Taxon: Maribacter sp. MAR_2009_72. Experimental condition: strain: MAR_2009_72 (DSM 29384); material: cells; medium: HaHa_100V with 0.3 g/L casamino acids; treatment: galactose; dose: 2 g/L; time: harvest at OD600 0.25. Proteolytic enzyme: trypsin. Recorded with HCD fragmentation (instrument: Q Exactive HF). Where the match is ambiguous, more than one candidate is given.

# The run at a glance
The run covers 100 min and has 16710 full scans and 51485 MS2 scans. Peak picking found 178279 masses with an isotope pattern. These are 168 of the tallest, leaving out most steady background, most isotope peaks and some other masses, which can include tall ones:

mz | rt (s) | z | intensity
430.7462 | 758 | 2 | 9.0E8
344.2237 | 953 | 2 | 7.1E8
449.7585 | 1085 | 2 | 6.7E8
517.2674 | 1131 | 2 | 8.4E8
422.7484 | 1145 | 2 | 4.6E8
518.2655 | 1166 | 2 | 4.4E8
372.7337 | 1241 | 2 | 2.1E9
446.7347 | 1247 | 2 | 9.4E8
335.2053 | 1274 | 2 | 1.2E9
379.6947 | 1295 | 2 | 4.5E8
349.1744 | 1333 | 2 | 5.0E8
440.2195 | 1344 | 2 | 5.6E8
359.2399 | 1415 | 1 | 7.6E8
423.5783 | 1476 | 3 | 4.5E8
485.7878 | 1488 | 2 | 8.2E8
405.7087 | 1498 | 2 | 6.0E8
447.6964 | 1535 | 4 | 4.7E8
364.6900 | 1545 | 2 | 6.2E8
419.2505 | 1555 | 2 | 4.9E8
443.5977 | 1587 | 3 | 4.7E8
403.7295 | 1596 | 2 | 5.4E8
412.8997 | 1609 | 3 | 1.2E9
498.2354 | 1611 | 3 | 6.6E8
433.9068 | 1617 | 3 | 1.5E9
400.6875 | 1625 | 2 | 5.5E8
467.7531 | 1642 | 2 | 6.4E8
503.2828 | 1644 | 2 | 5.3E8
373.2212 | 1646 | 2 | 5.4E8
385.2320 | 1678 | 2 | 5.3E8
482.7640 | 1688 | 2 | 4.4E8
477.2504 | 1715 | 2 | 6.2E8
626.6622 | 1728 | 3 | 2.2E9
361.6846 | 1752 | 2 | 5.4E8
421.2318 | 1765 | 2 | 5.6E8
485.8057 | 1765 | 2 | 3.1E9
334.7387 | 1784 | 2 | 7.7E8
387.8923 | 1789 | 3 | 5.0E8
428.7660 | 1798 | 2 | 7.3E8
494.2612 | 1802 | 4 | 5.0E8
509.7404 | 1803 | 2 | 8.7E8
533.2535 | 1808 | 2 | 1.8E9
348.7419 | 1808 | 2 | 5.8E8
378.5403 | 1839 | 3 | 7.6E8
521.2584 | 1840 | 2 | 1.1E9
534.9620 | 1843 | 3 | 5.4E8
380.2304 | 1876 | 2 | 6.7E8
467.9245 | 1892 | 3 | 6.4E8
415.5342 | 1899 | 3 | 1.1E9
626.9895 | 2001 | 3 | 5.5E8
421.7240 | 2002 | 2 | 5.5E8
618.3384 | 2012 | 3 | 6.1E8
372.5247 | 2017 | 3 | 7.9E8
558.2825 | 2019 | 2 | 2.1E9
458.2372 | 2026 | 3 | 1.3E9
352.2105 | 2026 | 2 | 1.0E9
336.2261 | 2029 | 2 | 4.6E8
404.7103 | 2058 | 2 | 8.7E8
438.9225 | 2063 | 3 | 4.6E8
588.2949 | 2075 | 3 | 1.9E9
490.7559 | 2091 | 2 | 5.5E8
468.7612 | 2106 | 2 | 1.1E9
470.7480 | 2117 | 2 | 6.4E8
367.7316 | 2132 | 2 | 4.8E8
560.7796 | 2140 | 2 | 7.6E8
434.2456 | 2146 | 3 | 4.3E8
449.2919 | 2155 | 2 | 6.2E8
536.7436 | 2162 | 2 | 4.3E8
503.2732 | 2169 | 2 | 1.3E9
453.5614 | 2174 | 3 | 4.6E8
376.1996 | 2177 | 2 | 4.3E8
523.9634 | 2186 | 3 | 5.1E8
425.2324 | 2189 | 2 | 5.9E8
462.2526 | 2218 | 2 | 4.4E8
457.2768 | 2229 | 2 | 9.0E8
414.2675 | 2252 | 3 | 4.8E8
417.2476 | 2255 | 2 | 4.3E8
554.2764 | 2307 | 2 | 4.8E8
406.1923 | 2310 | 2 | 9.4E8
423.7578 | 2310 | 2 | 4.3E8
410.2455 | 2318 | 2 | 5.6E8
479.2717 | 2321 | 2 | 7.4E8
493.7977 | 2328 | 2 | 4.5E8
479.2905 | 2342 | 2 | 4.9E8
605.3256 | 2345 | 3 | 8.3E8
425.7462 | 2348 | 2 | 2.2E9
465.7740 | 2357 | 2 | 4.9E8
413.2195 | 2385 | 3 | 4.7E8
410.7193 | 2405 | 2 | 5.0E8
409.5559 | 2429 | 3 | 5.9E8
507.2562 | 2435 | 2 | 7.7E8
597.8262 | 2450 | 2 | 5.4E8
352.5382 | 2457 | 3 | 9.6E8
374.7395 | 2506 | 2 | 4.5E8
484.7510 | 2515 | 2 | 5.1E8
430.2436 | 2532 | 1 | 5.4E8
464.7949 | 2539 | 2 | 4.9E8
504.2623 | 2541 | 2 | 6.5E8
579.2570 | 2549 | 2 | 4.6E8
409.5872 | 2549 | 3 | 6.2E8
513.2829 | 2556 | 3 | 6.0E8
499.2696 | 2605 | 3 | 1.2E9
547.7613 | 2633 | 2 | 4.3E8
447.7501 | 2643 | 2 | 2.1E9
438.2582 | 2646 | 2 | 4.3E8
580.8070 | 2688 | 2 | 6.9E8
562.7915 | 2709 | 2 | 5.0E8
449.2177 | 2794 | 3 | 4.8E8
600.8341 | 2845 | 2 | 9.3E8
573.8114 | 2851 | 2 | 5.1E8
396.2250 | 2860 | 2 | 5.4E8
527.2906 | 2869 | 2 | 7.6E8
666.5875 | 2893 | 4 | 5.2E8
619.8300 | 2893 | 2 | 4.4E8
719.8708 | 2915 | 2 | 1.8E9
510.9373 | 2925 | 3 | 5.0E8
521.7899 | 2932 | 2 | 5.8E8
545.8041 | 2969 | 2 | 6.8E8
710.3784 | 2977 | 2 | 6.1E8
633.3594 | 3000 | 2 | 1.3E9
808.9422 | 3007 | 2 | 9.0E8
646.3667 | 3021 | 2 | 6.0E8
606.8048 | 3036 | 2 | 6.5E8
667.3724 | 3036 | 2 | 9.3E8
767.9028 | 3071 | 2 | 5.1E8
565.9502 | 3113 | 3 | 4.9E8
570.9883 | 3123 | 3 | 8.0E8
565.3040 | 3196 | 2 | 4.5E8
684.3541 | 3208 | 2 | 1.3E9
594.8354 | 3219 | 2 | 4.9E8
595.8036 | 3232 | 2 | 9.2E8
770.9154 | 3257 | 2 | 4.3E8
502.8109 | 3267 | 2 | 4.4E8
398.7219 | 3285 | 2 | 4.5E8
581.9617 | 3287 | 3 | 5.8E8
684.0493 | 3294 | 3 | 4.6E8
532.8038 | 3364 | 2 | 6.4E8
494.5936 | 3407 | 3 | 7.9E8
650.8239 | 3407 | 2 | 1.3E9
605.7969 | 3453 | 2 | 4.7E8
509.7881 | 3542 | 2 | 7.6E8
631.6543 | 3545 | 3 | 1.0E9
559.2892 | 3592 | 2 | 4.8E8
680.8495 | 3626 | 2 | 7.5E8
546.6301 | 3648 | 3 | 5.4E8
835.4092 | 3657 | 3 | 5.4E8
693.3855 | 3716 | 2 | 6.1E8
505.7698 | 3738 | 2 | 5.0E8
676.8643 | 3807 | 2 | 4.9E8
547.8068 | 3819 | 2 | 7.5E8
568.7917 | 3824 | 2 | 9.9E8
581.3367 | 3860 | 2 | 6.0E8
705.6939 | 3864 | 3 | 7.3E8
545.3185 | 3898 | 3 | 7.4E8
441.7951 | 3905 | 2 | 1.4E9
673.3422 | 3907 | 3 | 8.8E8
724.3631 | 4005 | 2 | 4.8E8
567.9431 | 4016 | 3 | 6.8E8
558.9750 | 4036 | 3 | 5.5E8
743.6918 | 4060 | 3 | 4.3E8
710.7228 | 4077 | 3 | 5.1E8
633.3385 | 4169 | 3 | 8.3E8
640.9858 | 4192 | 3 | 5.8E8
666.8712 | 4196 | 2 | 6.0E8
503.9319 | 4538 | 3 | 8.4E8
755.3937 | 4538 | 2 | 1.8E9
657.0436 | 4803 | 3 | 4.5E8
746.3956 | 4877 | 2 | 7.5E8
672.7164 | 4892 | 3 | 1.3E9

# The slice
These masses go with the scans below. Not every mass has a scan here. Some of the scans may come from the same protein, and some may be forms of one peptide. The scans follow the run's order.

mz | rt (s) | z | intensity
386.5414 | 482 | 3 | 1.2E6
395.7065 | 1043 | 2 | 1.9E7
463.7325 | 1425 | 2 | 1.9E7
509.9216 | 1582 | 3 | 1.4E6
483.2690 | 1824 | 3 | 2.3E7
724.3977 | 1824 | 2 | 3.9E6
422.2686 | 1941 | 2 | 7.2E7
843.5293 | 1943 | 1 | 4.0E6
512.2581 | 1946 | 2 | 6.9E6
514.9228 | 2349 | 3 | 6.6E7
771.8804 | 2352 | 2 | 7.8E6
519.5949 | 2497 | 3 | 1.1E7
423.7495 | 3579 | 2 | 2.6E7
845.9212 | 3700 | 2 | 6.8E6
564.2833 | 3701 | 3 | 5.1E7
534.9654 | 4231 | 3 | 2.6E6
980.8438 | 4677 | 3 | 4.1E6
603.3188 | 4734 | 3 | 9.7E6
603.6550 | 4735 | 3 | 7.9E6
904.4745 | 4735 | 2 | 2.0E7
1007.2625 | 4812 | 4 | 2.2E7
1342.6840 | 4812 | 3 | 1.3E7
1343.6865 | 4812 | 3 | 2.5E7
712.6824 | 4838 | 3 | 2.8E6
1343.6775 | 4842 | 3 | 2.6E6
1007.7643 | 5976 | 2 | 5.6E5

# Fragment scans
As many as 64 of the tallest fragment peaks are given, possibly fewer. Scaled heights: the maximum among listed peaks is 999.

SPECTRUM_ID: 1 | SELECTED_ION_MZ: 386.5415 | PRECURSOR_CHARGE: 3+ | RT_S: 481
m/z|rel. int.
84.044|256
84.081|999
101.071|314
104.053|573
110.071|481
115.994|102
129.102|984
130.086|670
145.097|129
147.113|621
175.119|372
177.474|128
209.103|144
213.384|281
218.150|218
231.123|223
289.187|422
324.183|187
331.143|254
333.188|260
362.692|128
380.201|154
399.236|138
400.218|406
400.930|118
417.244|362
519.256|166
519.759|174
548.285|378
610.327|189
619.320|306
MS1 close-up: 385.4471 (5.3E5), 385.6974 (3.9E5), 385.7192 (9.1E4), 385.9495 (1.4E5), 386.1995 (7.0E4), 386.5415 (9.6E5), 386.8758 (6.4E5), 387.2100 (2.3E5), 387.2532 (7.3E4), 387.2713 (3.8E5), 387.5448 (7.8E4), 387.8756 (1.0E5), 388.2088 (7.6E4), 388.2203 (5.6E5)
Peaks accounted for: 84.044: Imm-Q-NH3, 84.081: Imm-K-NH3, 101.071: Imm-Q, 104.053: Imm-M, 110.071: Imm-H, 129.102: y1-H2O, 130.086: y1-NH3, 145.097: y3^2+, 147.113: y1, 209.103: HA internal, 218.150: y2, 289.187: y3, 331.143: AMQ internal, 399.236: y4-H2O, 400.218: y4-NH3, 417.244: y4, 548.285: y5, 610.327: b6, 619.320: y6
Peptide call: TKHATAMQAAK - almost certain, 99%

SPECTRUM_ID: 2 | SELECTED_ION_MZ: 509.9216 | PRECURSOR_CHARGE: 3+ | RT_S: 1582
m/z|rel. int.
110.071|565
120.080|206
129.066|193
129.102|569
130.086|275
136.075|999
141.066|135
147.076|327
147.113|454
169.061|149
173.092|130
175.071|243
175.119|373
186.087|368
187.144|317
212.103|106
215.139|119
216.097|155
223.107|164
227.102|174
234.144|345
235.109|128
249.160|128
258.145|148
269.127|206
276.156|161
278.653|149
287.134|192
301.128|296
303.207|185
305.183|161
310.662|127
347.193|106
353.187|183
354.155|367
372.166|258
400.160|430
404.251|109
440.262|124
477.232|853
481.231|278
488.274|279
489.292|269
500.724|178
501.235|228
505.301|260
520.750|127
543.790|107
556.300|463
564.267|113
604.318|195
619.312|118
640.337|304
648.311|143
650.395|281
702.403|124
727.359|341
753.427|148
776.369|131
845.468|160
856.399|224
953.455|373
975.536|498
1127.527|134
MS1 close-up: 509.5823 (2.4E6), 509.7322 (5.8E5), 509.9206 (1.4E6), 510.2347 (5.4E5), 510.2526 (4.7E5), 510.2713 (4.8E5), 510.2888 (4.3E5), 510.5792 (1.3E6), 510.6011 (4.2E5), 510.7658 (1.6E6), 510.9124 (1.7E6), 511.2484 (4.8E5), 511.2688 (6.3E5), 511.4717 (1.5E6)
Peaks accounted for: 110.071: Imm-H, 120.080: Imm-F, 169.061: b2-NH3, 175.119: y1, 186.087: b2, 269.127: b3-H2O, 278.653: y4^2+, 287.134: b3, 477.232: y8^2+, 520.750: y9^2+, 556.300: y4, 564.267: y10^2+, 727.359: y6, 856.399: y7, 953.455: y8, 1127.527: y10
Peptide call: ANTISSPEGNPHFR at M+1 - highly likely, 90%

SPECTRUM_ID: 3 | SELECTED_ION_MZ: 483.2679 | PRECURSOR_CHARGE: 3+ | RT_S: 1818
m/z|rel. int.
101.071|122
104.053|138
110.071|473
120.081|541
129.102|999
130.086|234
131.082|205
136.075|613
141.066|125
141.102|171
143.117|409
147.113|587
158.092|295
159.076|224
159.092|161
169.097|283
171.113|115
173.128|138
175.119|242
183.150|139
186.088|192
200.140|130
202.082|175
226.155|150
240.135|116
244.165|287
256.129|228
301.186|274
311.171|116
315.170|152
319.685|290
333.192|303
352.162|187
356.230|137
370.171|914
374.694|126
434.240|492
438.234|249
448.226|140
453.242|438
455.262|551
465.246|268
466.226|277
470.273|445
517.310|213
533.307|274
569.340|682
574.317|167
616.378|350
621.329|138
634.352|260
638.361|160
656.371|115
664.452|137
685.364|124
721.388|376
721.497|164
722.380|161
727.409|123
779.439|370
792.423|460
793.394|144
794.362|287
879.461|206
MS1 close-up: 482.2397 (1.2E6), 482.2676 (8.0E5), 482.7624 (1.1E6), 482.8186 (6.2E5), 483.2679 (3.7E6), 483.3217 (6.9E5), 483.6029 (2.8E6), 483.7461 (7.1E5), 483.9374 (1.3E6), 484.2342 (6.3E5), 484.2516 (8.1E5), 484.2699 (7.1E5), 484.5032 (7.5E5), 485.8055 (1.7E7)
Peaks accounted for: 101.071: Imm-Q, 120.081: b2-H2O^2+, 129.102: y1-H2O, 130.086: y1-NH3, 147.113: y1, 159.092: Imm-W, 240.135: b2-NH3, 319.685: b6-H2O^2+, 333.192: y2, 356.230: b3, 434.240: y3, 453.242: b4-NH3, 470.273: b4, 533.307: y4, 569.340: b5, 634.352: y5, 638.361: b6-H2O, 656.371: b6, 721.388: y6, 727.409: b7, 792.423: y7, 879.461: y8
Peptide call: KQVNVSASTVTWK - almost certain, 99%

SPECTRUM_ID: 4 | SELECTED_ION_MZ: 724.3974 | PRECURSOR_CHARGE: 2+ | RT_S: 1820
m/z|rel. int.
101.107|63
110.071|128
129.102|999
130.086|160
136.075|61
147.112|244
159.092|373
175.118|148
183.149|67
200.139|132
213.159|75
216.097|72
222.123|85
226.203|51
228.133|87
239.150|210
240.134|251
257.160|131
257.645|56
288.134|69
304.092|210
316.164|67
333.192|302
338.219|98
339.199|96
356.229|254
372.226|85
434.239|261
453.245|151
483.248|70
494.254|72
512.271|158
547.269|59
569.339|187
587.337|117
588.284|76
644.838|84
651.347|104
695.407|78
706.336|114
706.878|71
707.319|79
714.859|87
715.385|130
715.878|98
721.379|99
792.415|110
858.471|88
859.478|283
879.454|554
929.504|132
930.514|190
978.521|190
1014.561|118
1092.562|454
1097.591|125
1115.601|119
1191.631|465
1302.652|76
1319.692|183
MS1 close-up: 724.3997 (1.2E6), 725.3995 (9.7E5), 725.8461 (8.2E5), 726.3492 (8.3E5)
Same neutral mass as scan 3, in a different charge state and at about the same time. Recurring here: that scan's b3, b5, y1, y2, y3, y6, y7 and y8.
Peaks accounted for: 101.107: a1, 129.102: y1-H2O, 130.086: y1-NH3, 147.112: y1, 159.092: Imm-W, 200.139: QV-CO internal, 228.133: QV internal, 239.150: b2-H2O, 240.134: b2-NH3, 257.160: b2, 288.134: TW internal, 316.164: y2-NH3, 333.192: y2, 338.219: b3-H2O, 339.199: b3-NH3, 356.229: b3, 434.239: y3, 453.245: b4-NH3, 569.339: b5, 651.347: b12^2+, 715.385: precursor-H2O^2+, 715.878: precursor-NH3^2+, 721.379: y6, 792.415: y7, 879.454: y8, 978.521: y9, 1014.561: b10, 1092.562: y10, 1097.591: b11-H2O, 1115.601: b11, 1191.631: y11, 1302.652: y12-NH3, 1319.692: y12
Peptide call: KQVNVSASTVTWK - almost certain, 99%

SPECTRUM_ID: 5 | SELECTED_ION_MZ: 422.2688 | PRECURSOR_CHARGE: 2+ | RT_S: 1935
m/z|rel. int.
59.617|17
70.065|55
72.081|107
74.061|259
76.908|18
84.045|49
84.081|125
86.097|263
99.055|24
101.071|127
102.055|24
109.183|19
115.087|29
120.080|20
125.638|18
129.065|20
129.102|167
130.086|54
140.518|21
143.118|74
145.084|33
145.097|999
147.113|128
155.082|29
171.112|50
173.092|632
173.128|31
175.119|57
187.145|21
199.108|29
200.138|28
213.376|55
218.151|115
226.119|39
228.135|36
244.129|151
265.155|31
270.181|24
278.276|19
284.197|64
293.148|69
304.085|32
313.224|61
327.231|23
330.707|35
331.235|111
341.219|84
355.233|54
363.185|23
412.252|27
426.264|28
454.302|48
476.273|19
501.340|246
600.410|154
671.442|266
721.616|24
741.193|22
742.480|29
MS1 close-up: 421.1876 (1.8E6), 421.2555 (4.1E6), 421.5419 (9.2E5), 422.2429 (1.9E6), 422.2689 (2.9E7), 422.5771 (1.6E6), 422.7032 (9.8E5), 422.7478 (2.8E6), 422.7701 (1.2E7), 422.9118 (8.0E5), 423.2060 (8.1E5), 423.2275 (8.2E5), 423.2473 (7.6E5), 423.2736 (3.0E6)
Peaks accounted for: 72.081: Imm-V, 74.061: a1, 84.081: Imm-K-NH3, 86.097: Imm-L/I, 129.102: y1-H2O, 130.086: y1-NH3, 143.118: AV-CO internal, 145.097: a2, 147.113: y1, 155.082: b2-H2O, 171.112: AV internal, 173.092: b2, 200.138: y2-H2O, 218.151: y2, 226.119: b3-H2O, 228.135: AVG internal, 244.129: b3, 270.181: VGL internal, 284.197: GLL internal, 313.224: y3-H2O, 331.235: y3, 341.219: AVGL internal, 355.233: GLLA internal, 501.340: y5, 600.410: y6, 671.442: y7, 742.480: y8
Peptide call: TAAVGLLAK - almost certain, 99%

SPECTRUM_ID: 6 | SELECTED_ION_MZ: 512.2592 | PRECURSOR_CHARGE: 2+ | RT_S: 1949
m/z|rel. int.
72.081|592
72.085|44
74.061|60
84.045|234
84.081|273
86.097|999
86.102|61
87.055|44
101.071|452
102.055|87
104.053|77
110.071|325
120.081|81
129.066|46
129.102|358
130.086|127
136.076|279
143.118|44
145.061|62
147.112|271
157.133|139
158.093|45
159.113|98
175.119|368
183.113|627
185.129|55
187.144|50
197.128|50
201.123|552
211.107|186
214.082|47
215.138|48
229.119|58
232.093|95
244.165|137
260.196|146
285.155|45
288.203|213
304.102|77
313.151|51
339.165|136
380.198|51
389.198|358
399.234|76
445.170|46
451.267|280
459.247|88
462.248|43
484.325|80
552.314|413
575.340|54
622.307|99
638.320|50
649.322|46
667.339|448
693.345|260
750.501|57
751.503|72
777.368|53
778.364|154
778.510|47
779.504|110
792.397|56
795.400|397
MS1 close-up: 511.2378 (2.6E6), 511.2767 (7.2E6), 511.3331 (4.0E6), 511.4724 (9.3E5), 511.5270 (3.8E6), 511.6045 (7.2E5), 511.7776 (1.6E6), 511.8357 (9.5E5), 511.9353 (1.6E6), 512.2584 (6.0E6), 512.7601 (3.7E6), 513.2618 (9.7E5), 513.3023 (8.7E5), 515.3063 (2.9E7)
Peaks accounted for: 72.081: Imm-V, 74.061: Imm-T, 84.045: Imm-E-H2O, 86.097: Imm-L/I, 101.071: Imm-Q, 102.055: a1, 136.076: Imm-Y, 158.093: y1-NH3, 175.119: y1, 201.123: a2, 211.107: b2-H2O, 229.119: b2, 288.203: y2, 339.165: b3-H2O, 389.198: y6-H2O^2+, 451.267: y3, 552.314: y4, 667.339: y5, 795.400: y6
Peptide call: EVQDTYLR - almost certain, 99%

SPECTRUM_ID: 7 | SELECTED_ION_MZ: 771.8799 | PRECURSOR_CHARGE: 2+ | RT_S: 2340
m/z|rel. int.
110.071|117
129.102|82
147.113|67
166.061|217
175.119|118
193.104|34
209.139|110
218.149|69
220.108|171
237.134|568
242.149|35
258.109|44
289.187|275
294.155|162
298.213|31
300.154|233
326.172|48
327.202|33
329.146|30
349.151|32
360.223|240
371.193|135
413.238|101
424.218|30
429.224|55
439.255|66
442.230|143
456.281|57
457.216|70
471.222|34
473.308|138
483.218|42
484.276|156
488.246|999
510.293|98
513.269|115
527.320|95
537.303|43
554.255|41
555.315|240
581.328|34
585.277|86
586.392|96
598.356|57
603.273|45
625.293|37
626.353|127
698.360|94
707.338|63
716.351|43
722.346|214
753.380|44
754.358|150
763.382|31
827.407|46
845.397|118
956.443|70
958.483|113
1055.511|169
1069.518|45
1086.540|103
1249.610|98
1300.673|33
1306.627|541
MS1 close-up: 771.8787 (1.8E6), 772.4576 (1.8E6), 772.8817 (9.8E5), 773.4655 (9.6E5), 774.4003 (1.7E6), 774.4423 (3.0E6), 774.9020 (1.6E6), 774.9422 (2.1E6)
Peaks accounted for: 110.071: Imm-H, 175.119: y1, 209.139: a2, 237.134: b2, 242.149: QI internal, 294.155: b3, 326.172: IDP internal, 349.151: GYQ internal, 371.193: QIE internal, 429.224: a4, 457.216: b4, 471.222: y4-NH3, 484.276: QIEI internal, 488.246: y4, 585.277: b5, 603.273: y5, 698.360: b6, 716.351: y6, 722.346: y12^2+, 827.407: b7, 845.397: y7, 958.483: y8, 1055.511: b9, 1069.518: y9-NH3, 1086.540: y9, 1249.610: y10, 1306.627: y11
Peptide call: VHGYQIEIDPSER - almost certain, 99%

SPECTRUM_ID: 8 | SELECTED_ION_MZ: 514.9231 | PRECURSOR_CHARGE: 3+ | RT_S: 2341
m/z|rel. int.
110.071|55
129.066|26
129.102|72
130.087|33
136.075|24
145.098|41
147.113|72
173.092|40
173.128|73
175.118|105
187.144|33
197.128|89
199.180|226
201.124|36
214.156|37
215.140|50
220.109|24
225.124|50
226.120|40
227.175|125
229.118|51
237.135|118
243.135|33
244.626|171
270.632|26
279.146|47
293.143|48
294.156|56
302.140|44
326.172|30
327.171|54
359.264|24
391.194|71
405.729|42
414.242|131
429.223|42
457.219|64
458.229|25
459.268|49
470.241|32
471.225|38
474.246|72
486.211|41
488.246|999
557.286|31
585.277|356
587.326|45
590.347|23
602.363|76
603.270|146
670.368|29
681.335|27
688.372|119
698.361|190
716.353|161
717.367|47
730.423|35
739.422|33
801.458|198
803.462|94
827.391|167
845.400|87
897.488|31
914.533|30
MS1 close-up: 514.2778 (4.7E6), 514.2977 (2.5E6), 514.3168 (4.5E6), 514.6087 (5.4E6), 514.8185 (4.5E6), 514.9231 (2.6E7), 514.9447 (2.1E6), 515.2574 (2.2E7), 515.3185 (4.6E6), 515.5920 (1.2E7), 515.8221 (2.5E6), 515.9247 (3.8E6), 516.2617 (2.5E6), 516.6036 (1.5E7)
The same neutral mass as scan 7, at another charge and at about the same time. Recurring here: that scan's b4, b5, b6, y1, y4, y5, y6 and y7.
Peaks accounted for: 110.071: Imm-H, 136.075: Imm-Y, 175.118: y1, 201.124: ID-CO internal, 215.140: IE-CO internal, 220.109: b4-H2O^2+, 225.124: IE-H2O internal, 229.118: ID internal, 237.135: b2, 243.135: IE internal, 244.626: y4^2+, 293.143: b5^2+, 294.156: b3, 302.140: y5^2+, 326.172: IDP internal, 391.194: y3, 429.223: a4, 457.219: b4, 470.241: y4-H2O, 471.225: y4-NH3, 486.211: HGYQ internal, 488.246: y4, 557.286: a5, 585.277: b5, 603.270: y5, 670.368: a6, 681.335: b6-NH3, 698.361: b6, 716.353: y6, 845.400: y7
Peptide call: VHGYQIEIDPSER - almost certain, 99%

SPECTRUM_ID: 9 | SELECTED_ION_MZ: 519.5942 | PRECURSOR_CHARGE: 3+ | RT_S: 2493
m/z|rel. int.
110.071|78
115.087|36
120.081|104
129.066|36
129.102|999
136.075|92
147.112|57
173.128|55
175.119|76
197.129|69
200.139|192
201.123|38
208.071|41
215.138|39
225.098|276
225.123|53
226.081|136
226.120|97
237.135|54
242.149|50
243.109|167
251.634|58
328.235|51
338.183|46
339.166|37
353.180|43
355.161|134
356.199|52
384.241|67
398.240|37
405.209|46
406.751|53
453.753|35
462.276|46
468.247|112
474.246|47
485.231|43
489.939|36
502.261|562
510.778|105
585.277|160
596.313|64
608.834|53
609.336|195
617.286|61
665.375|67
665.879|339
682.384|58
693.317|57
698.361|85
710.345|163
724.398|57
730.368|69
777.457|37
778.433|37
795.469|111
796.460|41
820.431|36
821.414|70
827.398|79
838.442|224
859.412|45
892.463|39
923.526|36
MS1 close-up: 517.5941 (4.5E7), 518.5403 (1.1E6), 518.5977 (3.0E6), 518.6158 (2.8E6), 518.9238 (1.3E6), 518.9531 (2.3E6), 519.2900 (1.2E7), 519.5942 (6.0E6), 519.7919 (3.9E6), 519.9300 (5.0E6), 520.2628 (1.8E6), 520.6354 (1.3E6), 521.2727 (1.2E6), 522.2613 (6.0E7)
Against scan 8, the neutral mass is about 14.01 Da heavier. Shared peaks include that scan's b2, b5, b6 and y1. Shifted by that mass, divided by the ion's charge: that scan's y3 to 405.209, y4 to 502.261, y4^2+ to 251.634, y5 to 617.286, y6 to 730.368.
Peaks accounted for: 110.071: Imm-H, 136.075: Imm-Y, 175.119: y1, 237.135: b2, 251.634: y4^2+, 405.209: y3, 485.231: y4-NH3, 502.261: y4, 585.277: b5, 617.286: y5, 698.361: b6, 730.368: y6, 827.398: b7, 859.412: y7
Peptide call: VHGYQIEIDPSE(me)R - highly likely, 85%

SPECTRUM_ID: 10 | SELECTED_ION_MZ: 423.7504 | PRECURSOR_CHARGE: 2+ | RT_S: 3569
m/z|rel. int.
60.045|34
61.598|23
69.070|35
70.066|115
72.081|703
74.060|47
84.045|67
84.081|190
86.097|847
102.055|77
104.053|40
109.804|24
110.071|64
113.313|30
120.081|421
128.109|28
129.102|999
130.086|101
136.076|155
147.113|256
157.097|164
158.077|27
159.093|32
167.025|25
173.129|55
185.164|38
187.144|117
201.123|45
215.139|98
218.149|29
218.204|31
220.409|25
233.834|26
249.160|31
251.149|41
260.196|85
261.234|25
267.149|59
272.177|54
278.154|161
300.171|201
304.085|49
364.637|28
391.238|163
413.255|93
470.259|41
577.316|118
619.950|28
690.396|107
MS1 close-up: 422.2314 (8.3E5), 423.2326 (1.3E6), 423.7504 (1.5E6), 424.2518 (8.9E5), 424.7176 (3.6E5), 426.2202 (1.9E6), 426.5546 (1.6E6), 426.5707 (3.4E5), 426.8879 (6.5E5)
Peaks accounted for: 72.081: Imm-V, 84.081: Imm-K-NH3, 86.097: Imm-L/I, 104.053: Imm-M, 129.102: a2, 130.086: y1-NH3, 147.113: y1, 157.097: b2, 159.093: Imm-W, 272.177: LW-CO internal, 278.154: y2, 300.171: LW internal, 391.238: y3, 413.255: LWL internal, 577.316: y4, 690.396: y5
Peptide call: GVLWLMK - highly likely, 90%

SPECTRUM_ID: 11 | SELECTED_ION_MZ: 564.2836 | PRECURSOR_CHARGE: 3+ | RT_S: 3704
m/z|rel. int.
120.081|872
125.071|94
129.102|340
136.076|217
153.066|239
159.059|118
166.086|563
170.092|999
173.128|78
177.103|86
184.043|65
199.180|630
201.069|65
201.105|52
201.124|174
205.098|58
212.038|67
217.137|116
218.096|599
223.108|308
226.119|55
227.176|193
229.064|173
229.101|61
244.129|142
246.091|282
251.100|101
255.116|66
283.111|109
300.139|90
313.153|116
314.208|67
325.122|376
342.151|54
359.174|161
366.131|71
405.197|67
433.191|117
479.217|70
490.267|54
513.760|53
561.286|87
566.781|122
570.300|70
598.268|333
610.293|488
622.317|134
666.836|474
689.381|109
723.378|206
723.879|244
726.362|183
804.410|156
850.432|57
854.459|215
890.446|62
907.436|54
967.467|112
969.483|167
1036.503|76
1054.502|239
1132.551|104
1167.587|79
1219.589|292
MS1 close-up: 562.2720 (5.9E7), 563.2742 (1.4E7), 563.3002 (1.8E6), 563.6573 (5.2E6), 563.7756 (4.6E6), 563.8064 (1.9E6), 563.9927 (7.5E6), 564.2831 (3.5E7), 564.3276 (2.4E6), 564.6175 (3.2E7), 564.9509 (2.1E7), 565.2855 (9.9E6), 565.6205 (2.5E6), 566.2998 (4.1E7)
Peaks accounted for: 120.081: Imm-F, 136.076: Imm-Y, 166.086: y1, 173.128: IS-CO internal, 177.103: GF-CO internal, 199.180: LI-CO internal, 201.105: PM-CO internal, 201.124: IS internal, 205.098: GF internal, 218.096: a2, 223.108: SY-CO internal, 227.176: LI internal, 229.064: b2-NH3, 229.101: PM internal, 244.129: DK internal, 246.091: b2, 251.100: SY internal, 313.153: y2, 314.208: LIS internal, 342.151: b3-NH3, 359.174: b3, 366.131: SYD internal, 433.191: PMGF internal, 479.217: ISYD internal, 566.781: y9^2+, 598.268: y5, 610.293: y10^2+, 666.836: y11^2+, 723.378: y12^2+, 723.879: y12^2+ M+1, 726.362: y6, 854.459: y7, 969.483: y8, 1132.551: y9, 1219.589: y10
Peptide call: NMLISYDKKPMGFF - almost certain, 99%

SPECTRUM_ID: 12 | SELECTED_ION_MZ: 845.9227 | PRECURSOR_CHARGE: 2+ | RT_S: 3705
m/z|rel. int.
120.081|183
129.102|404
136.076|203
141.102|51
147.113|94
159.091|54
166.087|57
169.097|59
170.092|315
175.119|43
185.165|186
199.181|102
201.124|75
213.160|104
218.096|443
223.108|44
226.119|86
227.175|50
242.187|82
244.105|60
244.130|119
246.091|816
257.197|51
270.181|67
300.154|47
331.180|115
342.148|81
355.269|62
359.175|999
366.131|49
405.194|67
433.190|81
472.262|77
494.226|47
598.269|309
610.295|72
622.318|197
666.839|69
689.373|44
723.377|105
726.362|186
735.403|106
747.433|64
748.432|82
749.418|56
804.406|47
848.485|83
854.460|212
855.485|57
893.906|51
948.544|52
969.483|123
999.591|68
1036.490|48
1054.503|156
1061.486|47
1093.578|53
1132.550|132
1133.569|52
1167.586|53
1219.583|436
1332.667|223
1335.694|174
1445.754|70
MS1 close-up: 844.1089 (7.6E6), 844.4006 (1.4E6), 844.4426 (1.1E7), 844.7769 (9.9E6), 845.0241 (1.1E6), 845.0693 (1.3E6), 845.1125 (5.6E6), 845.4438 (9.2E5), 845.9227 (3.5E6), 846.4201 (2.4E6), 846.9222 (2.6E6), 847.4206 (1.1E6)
The same neutral mass as scan 11, in a different charge state and at about the same time. The peaks in common include that scan's y6, y7, y8, y9, y10, y10^2+, y11^2+ and y12^2+.
Peaks accounted for: 120.081: Imm-F, 136.076: Imm-Y, 166.087: y1, 199.181: LI-CO internal, 201.124: IS internal, 218.096: a2, 227.175: LI internal, 244.130: DK internal, 246.091: b2, 257.197: KK internal, 331.180: a3, 342.148: b3-NH3, 359.175: b3, 366.131: SYD internal, 433.190: PMGF internal, 472.262: b4, 494.226: SYDK internal, 598.269: y5, 610.295: y10^2+, 666.839: y11^2+, 723.377: y12^2+, 726.362: y6, 854.460: y7, 969.483: y8, 1093.578: b9, 1132.550: y9, 1219.583: y10, 1332.667: y11, 1445.754: y12
Peptide call: NMLISYDKKPMGFF - almost certain, 99%

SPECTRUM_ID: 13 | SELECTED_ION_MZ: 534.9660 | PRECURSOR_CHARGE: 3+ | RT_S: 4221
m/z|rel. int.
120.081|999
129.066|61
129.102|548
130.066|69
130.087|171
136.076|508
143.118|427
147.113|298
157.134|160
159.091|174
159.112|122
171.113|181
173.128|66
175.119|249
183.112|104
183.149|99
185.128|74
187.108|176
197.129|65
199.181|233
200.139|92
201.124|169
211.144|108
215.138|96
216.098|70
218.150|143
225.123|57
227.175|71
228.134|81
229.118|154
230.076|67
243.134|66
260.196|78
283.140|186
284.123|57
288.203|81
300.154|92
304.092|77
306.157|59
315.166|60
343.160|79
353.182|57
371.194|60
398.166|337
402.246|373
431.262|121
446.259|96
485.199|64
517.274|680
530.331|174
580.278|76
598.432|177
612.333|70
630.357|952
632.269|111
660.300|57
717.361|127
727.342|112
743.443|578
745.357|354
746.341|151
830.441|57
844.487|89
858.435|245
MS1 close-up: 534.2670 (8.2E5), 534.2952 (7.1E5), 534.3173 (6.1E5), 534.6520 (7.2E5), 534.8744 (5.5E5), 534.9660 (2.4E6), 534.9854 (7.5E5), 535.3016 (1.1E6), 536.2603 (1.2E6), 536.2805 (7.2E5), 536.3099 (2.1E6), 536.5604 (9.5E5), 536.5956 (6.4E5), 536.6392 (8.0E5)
Peaks accounted for: 120.081: Imm-F, 129.102: y1-H2O, 130.087: y1-NH3, 143.118: a2, 147.113: y1, 171.113: b2, 260.196: y2, 300.154: b3, 315.166: VSQ internal, 353.182: EIQ-H2O internal, 371.194: EIQ internal, 431.262: y4, 530.331: y5, 612.333: b6, 844.487: y8
Peptide call: GIEIQAFVSQVGNLK - highly likely, 95%

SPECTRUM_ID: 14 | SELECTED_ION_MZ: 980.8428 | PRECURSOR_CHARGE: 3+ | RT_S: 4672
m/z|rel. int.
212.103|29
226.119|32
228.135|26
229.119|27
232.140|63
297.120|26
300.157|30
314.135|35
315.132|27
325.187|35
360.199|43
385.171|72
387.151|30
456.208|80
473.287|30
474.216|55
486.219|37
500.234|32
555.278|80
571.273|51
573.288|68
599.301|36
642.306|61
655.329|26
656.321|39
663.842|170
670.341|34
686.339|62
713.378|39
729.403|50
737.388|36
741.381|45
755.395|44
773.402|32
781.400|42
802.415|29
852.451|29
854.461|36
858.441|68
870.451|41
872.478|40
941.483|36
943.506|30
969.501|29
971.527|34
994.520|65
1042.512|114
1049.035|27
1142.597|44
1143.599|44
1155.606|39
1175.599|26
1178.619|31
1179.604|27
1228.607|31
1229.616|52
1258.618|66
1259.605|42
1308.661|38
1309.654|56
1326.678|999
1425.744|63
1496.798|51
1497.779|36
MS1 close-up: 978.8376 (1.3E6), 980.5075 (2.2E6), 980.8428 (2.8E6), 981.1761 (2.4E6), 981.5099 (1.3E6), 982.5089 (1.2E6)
Peaks accounted for: 228.135: b3, 486.219: b5, 741.381: b7, 969.501: y16-H2O^2+, 971.527: y7, 1143.599: b11, 1178.619: y19^2+
Peptide call: AVGEEVRPFSAVAYFFAKKIYEQYK - about even, 55%

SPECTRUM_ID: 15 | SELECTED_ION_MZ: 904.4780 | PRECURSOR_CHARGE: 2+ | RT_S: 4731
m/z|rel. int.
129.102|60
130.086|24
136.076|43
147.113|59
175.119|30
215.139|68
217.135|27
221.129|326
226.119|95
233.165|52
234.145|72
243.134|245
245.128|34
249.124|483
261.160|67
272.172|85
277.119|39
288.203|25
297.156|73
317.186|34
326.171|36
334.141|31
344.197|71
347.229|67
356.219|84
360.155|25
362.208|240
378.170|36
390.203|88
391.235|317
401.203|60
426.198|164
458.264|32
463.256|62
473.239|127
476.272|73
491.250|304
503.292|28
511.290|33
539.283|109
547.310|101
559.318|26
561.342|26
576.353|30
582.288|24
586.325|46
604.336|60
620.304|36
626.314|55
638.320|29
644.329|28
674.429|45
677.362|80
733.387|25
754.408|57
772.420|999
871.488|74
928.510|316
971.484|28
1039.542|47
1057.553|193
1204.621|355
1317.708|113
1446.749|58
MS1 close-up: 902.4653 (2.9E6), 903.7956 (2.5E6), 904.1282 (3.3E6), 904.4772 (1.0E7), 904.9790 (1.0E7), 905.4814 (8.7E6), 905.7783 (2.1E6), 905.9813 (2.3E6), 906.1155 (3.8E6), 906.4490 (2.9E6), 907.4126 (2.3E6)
Peaks accounted for: 129.102: y1-H2O, 130.086: y1-NH3, 147.113: y1, 215.139: LE-CO internal, 221.129: a2, 226.119: PQ internal, 233.165: FL-CO internal, 234.145: y2, 243.134: LE internal, 249.124: b2, 261.160: FL internal, 277.119: FE internal, 297.156: PQA internal, 334.141: FEG internal, 344.197: b3-H2O, 347.229: y3, 356.219: LEI internal, 362.208: b3, 390.203: FLE internal, 401.203: AELS internal, 426.198: PQAE internal, 458.264: y4-H2O, 463.256: a4, 473.239: b4-H2O, 476.272: y4, 491.250: b4, 539.283: PQAEL internal, 547.310: y5, 586.325: b5-H2O, 604.336: b5, 626.314: PQAELS internal, 733.387: b6-H2O, 754.408: y7-H2O, 772.420: y7, 871.488: y8, 928.510: y9, 1039.542: y10-H2O, 1057.553: y10, 1204.621: y11, 1317.708: y12, 1446.749: y13
Peptide call: TFLEIFEGVPQAELSK - almost certain, 99%

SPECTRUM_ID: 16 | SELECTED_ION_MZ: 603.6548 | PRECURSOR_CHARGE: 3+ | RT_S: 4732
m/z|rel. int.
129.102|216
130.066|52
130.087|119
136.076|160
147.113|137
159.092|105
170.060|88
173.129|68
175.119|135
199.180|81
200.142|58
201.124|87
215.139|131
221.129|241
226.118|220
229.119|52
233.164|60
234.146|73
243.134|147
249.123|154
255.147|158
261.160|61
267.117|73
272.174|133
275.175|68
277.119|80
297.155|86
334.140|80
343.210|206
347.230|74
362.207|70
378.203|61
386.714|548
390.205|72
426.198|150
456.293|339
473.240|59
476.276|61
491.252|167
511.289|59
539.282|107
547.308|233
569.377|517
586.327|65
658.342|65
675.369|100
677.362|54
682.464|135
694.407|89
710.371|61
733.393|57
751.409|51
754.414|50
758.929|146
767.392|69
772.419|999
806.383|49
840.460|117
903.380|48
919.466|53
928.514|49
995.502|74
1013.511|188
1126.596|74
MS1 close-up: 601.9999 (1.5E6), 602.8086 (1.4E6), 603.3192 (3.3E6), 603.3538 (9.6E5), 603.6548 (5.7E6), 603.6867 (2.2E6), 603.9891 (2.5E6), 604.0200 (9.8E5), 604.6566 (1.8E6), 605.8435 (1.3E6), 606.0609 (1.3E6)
Peaks accounted for: 129.102: y1-H2O, 130.087: y1-NH3, 147.113: y1, 173.129: LS-CO internal, 201.124: LS internal, 215.139: LE-CO internal, 221.129: a2, 226.118: PQ internal, 233.164: FL-CO internal, 234.146: y2, 243.134: LE internal, 249.123: b2, 261.160: FL internal, 277.119: FE internal, 297.155: PQA internal, 334.140: FEG internal, 347.230: y3, 362.207: b3, 378.203: y7-NH3^2+, 386.714: y7^2+, 390.205: FLE internal, 426.198: PQAE internal, 473.240: b4-H2O, 476.276: y4, 491.252: b4, 539.282: PQAEL internal, 547.308: y5, 586.327: b5-H2O, 658.342: y6-NH3, 675.369: y6, 733.393: b6-H2O, 751.409: b6, 754.414: y7-H2O, 772.419: y7, 919.466: b8-H2O, 928.514: y9
Peptide call: TFLEIFEGVPQAELSK at M+1 - almost certain, 99%

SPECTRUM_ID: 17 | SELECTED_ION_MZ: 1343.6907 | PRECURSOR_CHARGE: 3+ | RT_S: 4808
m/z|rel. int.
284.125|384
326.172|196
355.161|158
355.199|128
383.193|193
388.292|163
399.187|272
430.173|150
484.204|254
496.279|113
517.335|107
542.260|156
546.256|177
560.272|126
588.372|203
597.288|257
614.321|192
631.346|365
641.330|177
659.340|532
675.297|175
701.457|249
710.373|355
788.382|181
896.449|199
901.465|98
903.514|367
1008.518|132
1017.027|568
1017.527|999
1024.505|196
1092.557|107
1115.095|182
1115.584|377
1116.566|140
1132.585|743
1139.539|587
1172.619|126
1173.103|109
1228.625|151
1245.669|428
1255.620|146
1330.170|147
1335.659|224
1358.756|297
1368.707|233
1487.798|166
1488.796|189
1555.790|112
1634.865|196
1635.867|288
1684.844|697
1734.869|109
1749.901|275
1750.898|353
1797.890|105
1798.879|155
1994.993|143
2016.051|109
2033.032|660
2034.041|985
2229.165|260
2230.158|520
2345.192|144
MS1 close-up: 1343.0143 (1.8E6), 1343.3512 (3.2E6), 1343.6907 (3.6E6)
Peaks accounted for: 284.125: GPE internal, 326.172: PEV internal, 355.161: PQE internal, 383.193: GPEV internal, 388.292: y3, 399.187: PSVD internal, 484.204: PQEE internal, 517.335: y4, 542.260: b5-H2O, 546.256: PSVDF internal, 560.272: b5, 588.372: y5, 597.288: PQEEL internal, 631.346: a6, 641.330: b6-H2O, 659.340: b6, 675.297: PSVDFE internal, 701.457: y6, 710.373: PQEELL internal, 903.514: y8, 1008.518: y18-NH3^2+, 1017.027: y18^2+, 1017.527: y18^2+ M+1, 1115.095: y20^2+, 1132.585: y10, 1245.669: y11, 1255.620: b11, 1330.170: y23^2+, 1358.756: y12, 1368.707: b12, 1487.798: y13, 1488.796: y13 M+1, 1634.865: y14, 1635.867: y14 M+1, 1684.844: y29^2+, 1749.901: y15, 1750.898: y15 M+1, 1994.993: b17, 2033.032: y18, 2034.041: y18 M+1, 2229.165: y20, 2230.158: y20 M+1
Peptide call: YLGPEVPQEELLWQ(deam)DPVPSVDFELINDSDIAELKK at M+2 - more likely than not, 75%; or YLGPEVPQEELLWQDPVPSVDFELINDSDIAELKK at M+3 - less likely, 15%
A deamidated peptide is hard to tell from a heavier isotope of the unmodified one.

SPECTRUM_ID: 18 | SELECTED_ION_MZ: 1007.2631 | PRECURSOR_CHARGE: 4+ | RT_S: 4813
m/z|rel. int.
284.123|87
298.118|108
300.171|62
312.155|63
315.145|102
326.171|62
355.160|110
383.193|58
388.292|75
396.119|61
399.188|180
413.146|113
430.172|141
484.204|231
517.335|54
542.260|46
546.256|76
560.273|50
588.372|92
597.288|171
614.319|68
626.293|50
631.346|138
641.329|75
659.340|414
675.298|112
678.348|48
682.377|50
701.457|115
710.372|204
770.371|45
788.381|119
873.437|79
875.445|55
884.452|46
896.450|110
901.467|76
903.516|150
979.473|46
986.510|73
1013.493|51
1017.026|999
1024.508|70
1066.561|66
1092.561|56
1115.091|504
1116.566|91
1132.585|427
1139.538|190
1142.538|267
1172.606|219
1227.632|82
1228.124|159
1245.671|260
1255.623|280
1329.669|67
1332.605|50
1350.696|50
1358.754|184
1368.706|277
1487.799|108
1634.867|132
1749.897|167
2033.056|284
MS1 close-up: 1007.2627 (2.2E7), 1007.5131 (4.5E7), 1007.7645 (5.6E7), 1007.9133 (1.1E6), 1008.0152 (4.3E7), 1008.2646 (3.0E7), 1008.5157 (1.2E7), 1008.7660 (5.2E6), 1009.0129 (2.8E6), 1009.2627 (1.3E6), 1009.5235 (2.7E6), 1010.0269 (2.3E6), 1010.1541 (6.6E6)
Peaks accounted for: 284.123: GPE internal, 300.171: LW internal, 312.155: DPV internal, 315.145: WQ internal, 326.171: PEV internal, 355.160: PQE internal, 383.193: GPEV internal, 388.292: y3, 399.188: PSVD internal, 430.172: WQD internal, 484.204: PQEE internal, 517.335: y4, 542.260: b5-H2O, 546.256: PSVDF internal, 560.273: b5, 588.372: y5, 597.288: PQEEL internal, 631.346: a6, 641.329: b6-H2O, 659.340: b6, 675.298: PSVDFE internal, 678.348: y18^3+, 701.457: y6, 710.372: PQEELL internal, 875.445: y15^2+, 884.452: b8, 903.516: y8, 1013.493: b9, 1017.026: y18^2+, 1066.561: y19^2+, 1115.091: y20^2+, 1132.585: y10, 1142.538: b10, 1172.606: y21^2+, 1227.632: y22-H2O^2+, 1228.124: y22-NH3^2+, 1245.671: y11, 1255.623: b11, 1329.669: y23^2+, 1350.696: b12-H2O, 1358.754: y12, 1368.706: b12, 1487.799: y13, 1634.867: y14, 1749.897: y15, 2033.056: y18
Peptide call: YLGPEVPQEELLWQDPVPSVDFELINDSDIAELKK - almost certain, 99%

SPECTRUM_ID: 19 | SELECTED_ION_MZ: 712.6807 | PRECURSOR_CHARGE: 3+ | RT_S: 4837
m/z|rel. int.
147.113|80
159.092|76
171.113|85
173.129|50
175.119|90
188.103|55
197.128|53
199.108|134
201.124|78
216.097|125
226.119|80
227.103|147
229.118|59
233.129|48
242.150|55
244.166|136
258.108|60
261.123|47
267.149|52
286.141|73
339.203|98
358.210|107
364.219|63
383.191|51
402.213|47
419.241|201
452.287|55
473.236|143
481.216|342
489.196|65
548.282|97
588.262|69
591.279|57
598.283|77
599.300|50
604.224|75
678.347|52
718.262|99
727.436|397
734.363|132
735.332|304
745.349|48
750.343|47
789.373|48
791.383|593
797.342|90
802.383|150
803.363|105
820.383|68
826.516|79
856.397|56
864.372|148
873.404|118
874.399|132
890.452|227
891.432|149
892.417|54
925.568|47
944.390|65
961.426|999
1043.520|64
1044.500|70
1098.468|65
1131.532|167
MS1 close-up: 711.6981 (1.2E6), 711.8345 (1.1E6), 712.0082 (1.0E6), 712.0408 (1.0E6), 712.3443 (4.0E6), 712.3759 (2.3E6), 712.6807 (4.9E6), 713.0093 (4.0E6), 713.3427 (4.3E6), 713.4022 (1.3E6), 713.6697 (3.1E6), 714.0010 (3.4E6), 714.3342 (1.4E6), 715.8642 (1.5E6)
Peaks accounted for: 147.113: y1, 171.113: LG internal, 188.103: a2, 199.108: PE-CO internal, 216.097: b2, 227.103: PE internal, 242.150: GAL internal, 244.166: y2, 358.210: y3, 473.236: y4, 481.216: y8^2+, 489.196: PEFD internal, 588.262: y5, 598.283: b6-H2O, 604.224: PEFDD internal, 735.332: y6, 745.349: b7-H2O, 803.363: b8-NH3, 820.383: b8, 864.372: y7, 873.404: b9-H2O, 874.399: b9-NH3, 944.390: y8-NH3, 961.426: y8, 1043.520: b11-H2O, 1044.500: b11-NH3, 1131.532: y10
Peptide call: NTDATLFGALGLPEFDDNPK at M+1 - almost certain, 99%

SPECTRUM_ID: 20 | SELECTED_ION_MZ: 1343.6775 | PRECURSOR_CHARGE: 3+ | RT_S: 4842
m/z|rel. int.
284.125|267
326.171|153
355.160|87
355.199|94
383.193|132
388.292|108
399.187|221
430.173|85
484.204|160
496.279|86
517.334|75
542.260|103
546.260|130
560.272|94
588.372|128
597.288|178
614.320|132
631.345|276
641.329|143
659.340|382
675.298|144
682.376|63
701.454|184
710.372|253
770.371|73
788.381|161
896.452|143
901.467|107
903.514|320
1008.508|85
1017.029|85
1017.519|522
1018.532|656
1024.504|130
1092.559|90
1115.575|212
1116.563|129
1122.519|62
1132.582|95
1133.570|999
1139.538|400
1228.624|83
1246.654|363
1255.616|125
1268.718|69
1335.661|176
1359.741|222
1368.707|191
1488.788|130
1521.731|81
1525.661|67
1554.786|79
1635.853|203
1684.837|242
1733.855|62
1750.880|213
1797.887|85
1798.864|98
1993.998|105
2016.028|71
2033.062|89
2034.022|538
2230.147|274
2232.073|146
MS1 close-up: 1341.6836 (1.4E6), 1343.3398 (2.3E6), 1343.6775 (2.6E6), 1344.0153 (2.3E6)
Peaks accounted for: 284.125: GPE internal, 326.171: PEV internal, 355.160: PQE internal, 383.193: GPEV internal, 388.292: y3, 399.187: PSVD internal, 430.173: WQD internal, 484.204: PQEE internal, 517.334: y4, 542.260: b5-H2O, 546.260: PSVDF internal, 560.272: b5, 588.372: y5, 597.288: PQEEL internal, 631.345: a6, 641.329: b6-H2O, 659.340: b6, 675.298: PSVDFE internal, 701.454: y6, 710.372: PQEELL internal, 903.514: y8, 1008.508: y18-H2O^2+, 1017.519: y18^2+, 1018.532: y9, 1115.575: y20^2+, 1133.570: y10, 1246.654: y11, 1255.616: b11, 1359.741: y12, 1368.707: b12, 1488.788: y13, 1554.786: b13, 1635.853: y14, 1684.837: y29^2+, 1733.855: y15-NH3, 1750.880: y15, 1797.887: b15, 1993.998: b17, 2016.028: y18-H2O, 2034.022: y18, 2230.147: y20
Peptide call: YLGPEVPQEELLWQDPVPSVDFELIN(deam)DSDIAELKK at M+2 - highly likely, 90%

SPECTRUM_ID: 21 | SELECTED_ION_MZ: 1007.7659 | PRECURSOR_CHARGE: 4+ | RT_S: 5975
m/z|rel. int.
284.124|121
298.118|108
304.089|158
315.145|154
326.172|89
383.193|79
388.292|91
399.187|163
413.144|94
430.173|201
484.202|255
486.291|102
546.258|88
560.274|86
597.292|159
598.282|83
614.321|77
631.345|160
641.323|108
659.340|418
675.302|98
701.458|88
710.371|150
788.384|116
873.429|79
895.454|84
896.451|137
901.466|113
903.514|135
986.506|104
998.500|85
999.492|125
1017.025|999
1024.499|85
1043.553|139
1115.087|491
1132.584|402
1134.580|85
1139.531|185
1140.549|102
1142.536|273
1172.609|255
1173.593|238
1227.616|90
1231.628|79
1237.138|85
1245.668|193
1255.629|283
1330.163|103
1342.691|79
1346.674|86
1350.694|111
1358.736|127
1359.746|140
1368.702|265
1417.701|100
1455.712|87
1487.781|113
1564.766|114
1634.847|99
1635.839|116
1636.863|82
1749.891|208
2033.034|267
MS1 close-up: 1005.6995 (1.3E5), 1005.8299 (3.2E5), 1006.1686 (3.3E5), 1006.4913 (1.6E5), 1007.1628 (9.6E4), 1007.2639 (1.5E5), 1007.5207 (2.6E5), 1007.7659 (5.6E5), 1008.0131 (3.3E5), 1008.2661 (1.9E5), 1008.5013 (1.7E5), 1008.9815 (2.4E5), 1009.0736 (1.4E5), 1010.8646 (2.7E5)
Peaks accounted for: 284.124: GPE internal, 315.145: WQ internal, 326.172: PEV internal, 383.193: GPEV internal, 388.292: y3, 399.187: PSVD internal, 430.173: WQD internal, 484.202: PQEE internal, 546.258: PSVDF internal, 560.274: b5, 631.345: a6, 641.323: b6-H2O, 659.340: b6, 675.302: PSVDFE internal, 701.458: y6, 710.371: PQEELL internal, 903.514: y8, 1017.025: y18^2+, 1115.087: y20^2+, 1132.584: y10, 1142.536: b10, 1172.609: y21^2+, 1227.616: y22-H2O^2+, 1231.628: y32^3+, 1245.668: y11, 1255.629: b11, 1350.694: b12-H2O, 1358.736: y12, 1359.746: y12 M+1, 1368.702: b12, 1487.781: y13, 1634.847: y14, 1635.839: y28^2+, 1749.891: y15, 2033.034: y18
Peptide call: YLGPEVPQEELLWQDPVPSVDFELINDSDIAELKK at M+2 - highly likely, 85%; or YLGPEVPQEELLWQ(deam)DPVPSVDFELINDSDIAELKK at M+1 - less likely, 15%
A deamidated peptide is hard to tell from a heavier isotope of the unmodified one.

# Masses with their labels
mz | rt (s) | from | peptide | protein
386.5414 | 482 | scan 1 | TKHATAMQAAK | -
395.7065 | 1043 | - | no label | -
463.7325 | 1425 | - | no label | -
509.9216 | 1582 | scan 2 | ANTISSPEGNPHFR at M+1 | -
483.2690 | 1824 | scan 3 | KQVNVSASTVTWK | -
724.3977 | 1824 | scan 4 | KQVNVSASTVTWK | -
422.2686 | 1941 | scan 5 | TAAVGLLAK | -
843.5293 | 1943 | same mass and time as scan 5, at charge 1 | TAAVGLLAK | -
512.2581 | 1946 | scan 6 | EVQDTYLR | -
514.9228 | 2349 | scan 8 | VHGYQIEIDPSER | -
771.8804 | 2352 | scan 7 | VHGYQIEIDPSER | -
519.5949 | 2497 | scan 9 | VHGYQIEIDPSE(me)R | -
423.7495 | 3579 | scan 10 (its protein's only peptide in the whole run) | GVLWLMK | Peptidase M61 (A0ABU7IPG1) (rests on one peptide)
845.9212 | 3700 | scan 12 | NMLISYDKKPMGFF | -
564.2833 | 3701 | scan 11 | NMLISYDKKPMGFF | -
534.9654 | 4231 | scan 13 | GIEIQAFVSQVGNLK | -
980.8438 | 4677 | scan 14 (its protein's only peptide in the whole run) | AVGEEVRPFSAVAYFFAKKIYEQYK (uncertain) | Sialate O-acetylesterase (A0A223VAM2), if the peptide is right (rests on one peptide)
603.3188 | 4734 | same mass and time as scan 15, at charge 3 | TFLEIFEGVPQAELSK | -
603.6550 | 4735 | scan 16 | TFLEIFEGVPQAELSK at M+1 | -
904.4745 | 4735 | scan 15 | TFLEIFEGVPQAELSK | -
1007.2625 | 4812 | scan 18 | YLGPEVPQEELLWQDPVPSVDFELINDSDIAELKK | -
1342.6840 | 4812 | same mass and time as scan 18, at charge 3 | YLGPEVPQEELLWQDPVPSVDFELINDSDIAELKK | -
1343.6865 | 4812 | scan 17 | YLGPEVPQEELLWQ(deam)DPVPSVDFELINDSDIAELKK at M+2 (uncertain) | -
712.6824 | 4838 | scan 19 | NTDATLFGALGLPEFDDNPK at M+1 | -
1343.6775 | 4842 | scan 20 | YLGPEVPQEELLWQDPVPSVDFELIN(deam)DSDIAELKK at M+2 | -
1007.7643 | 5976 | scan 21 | YLGPEVPQEELLWQDPVPSVDFELINDSDIAELKK at M+2 | -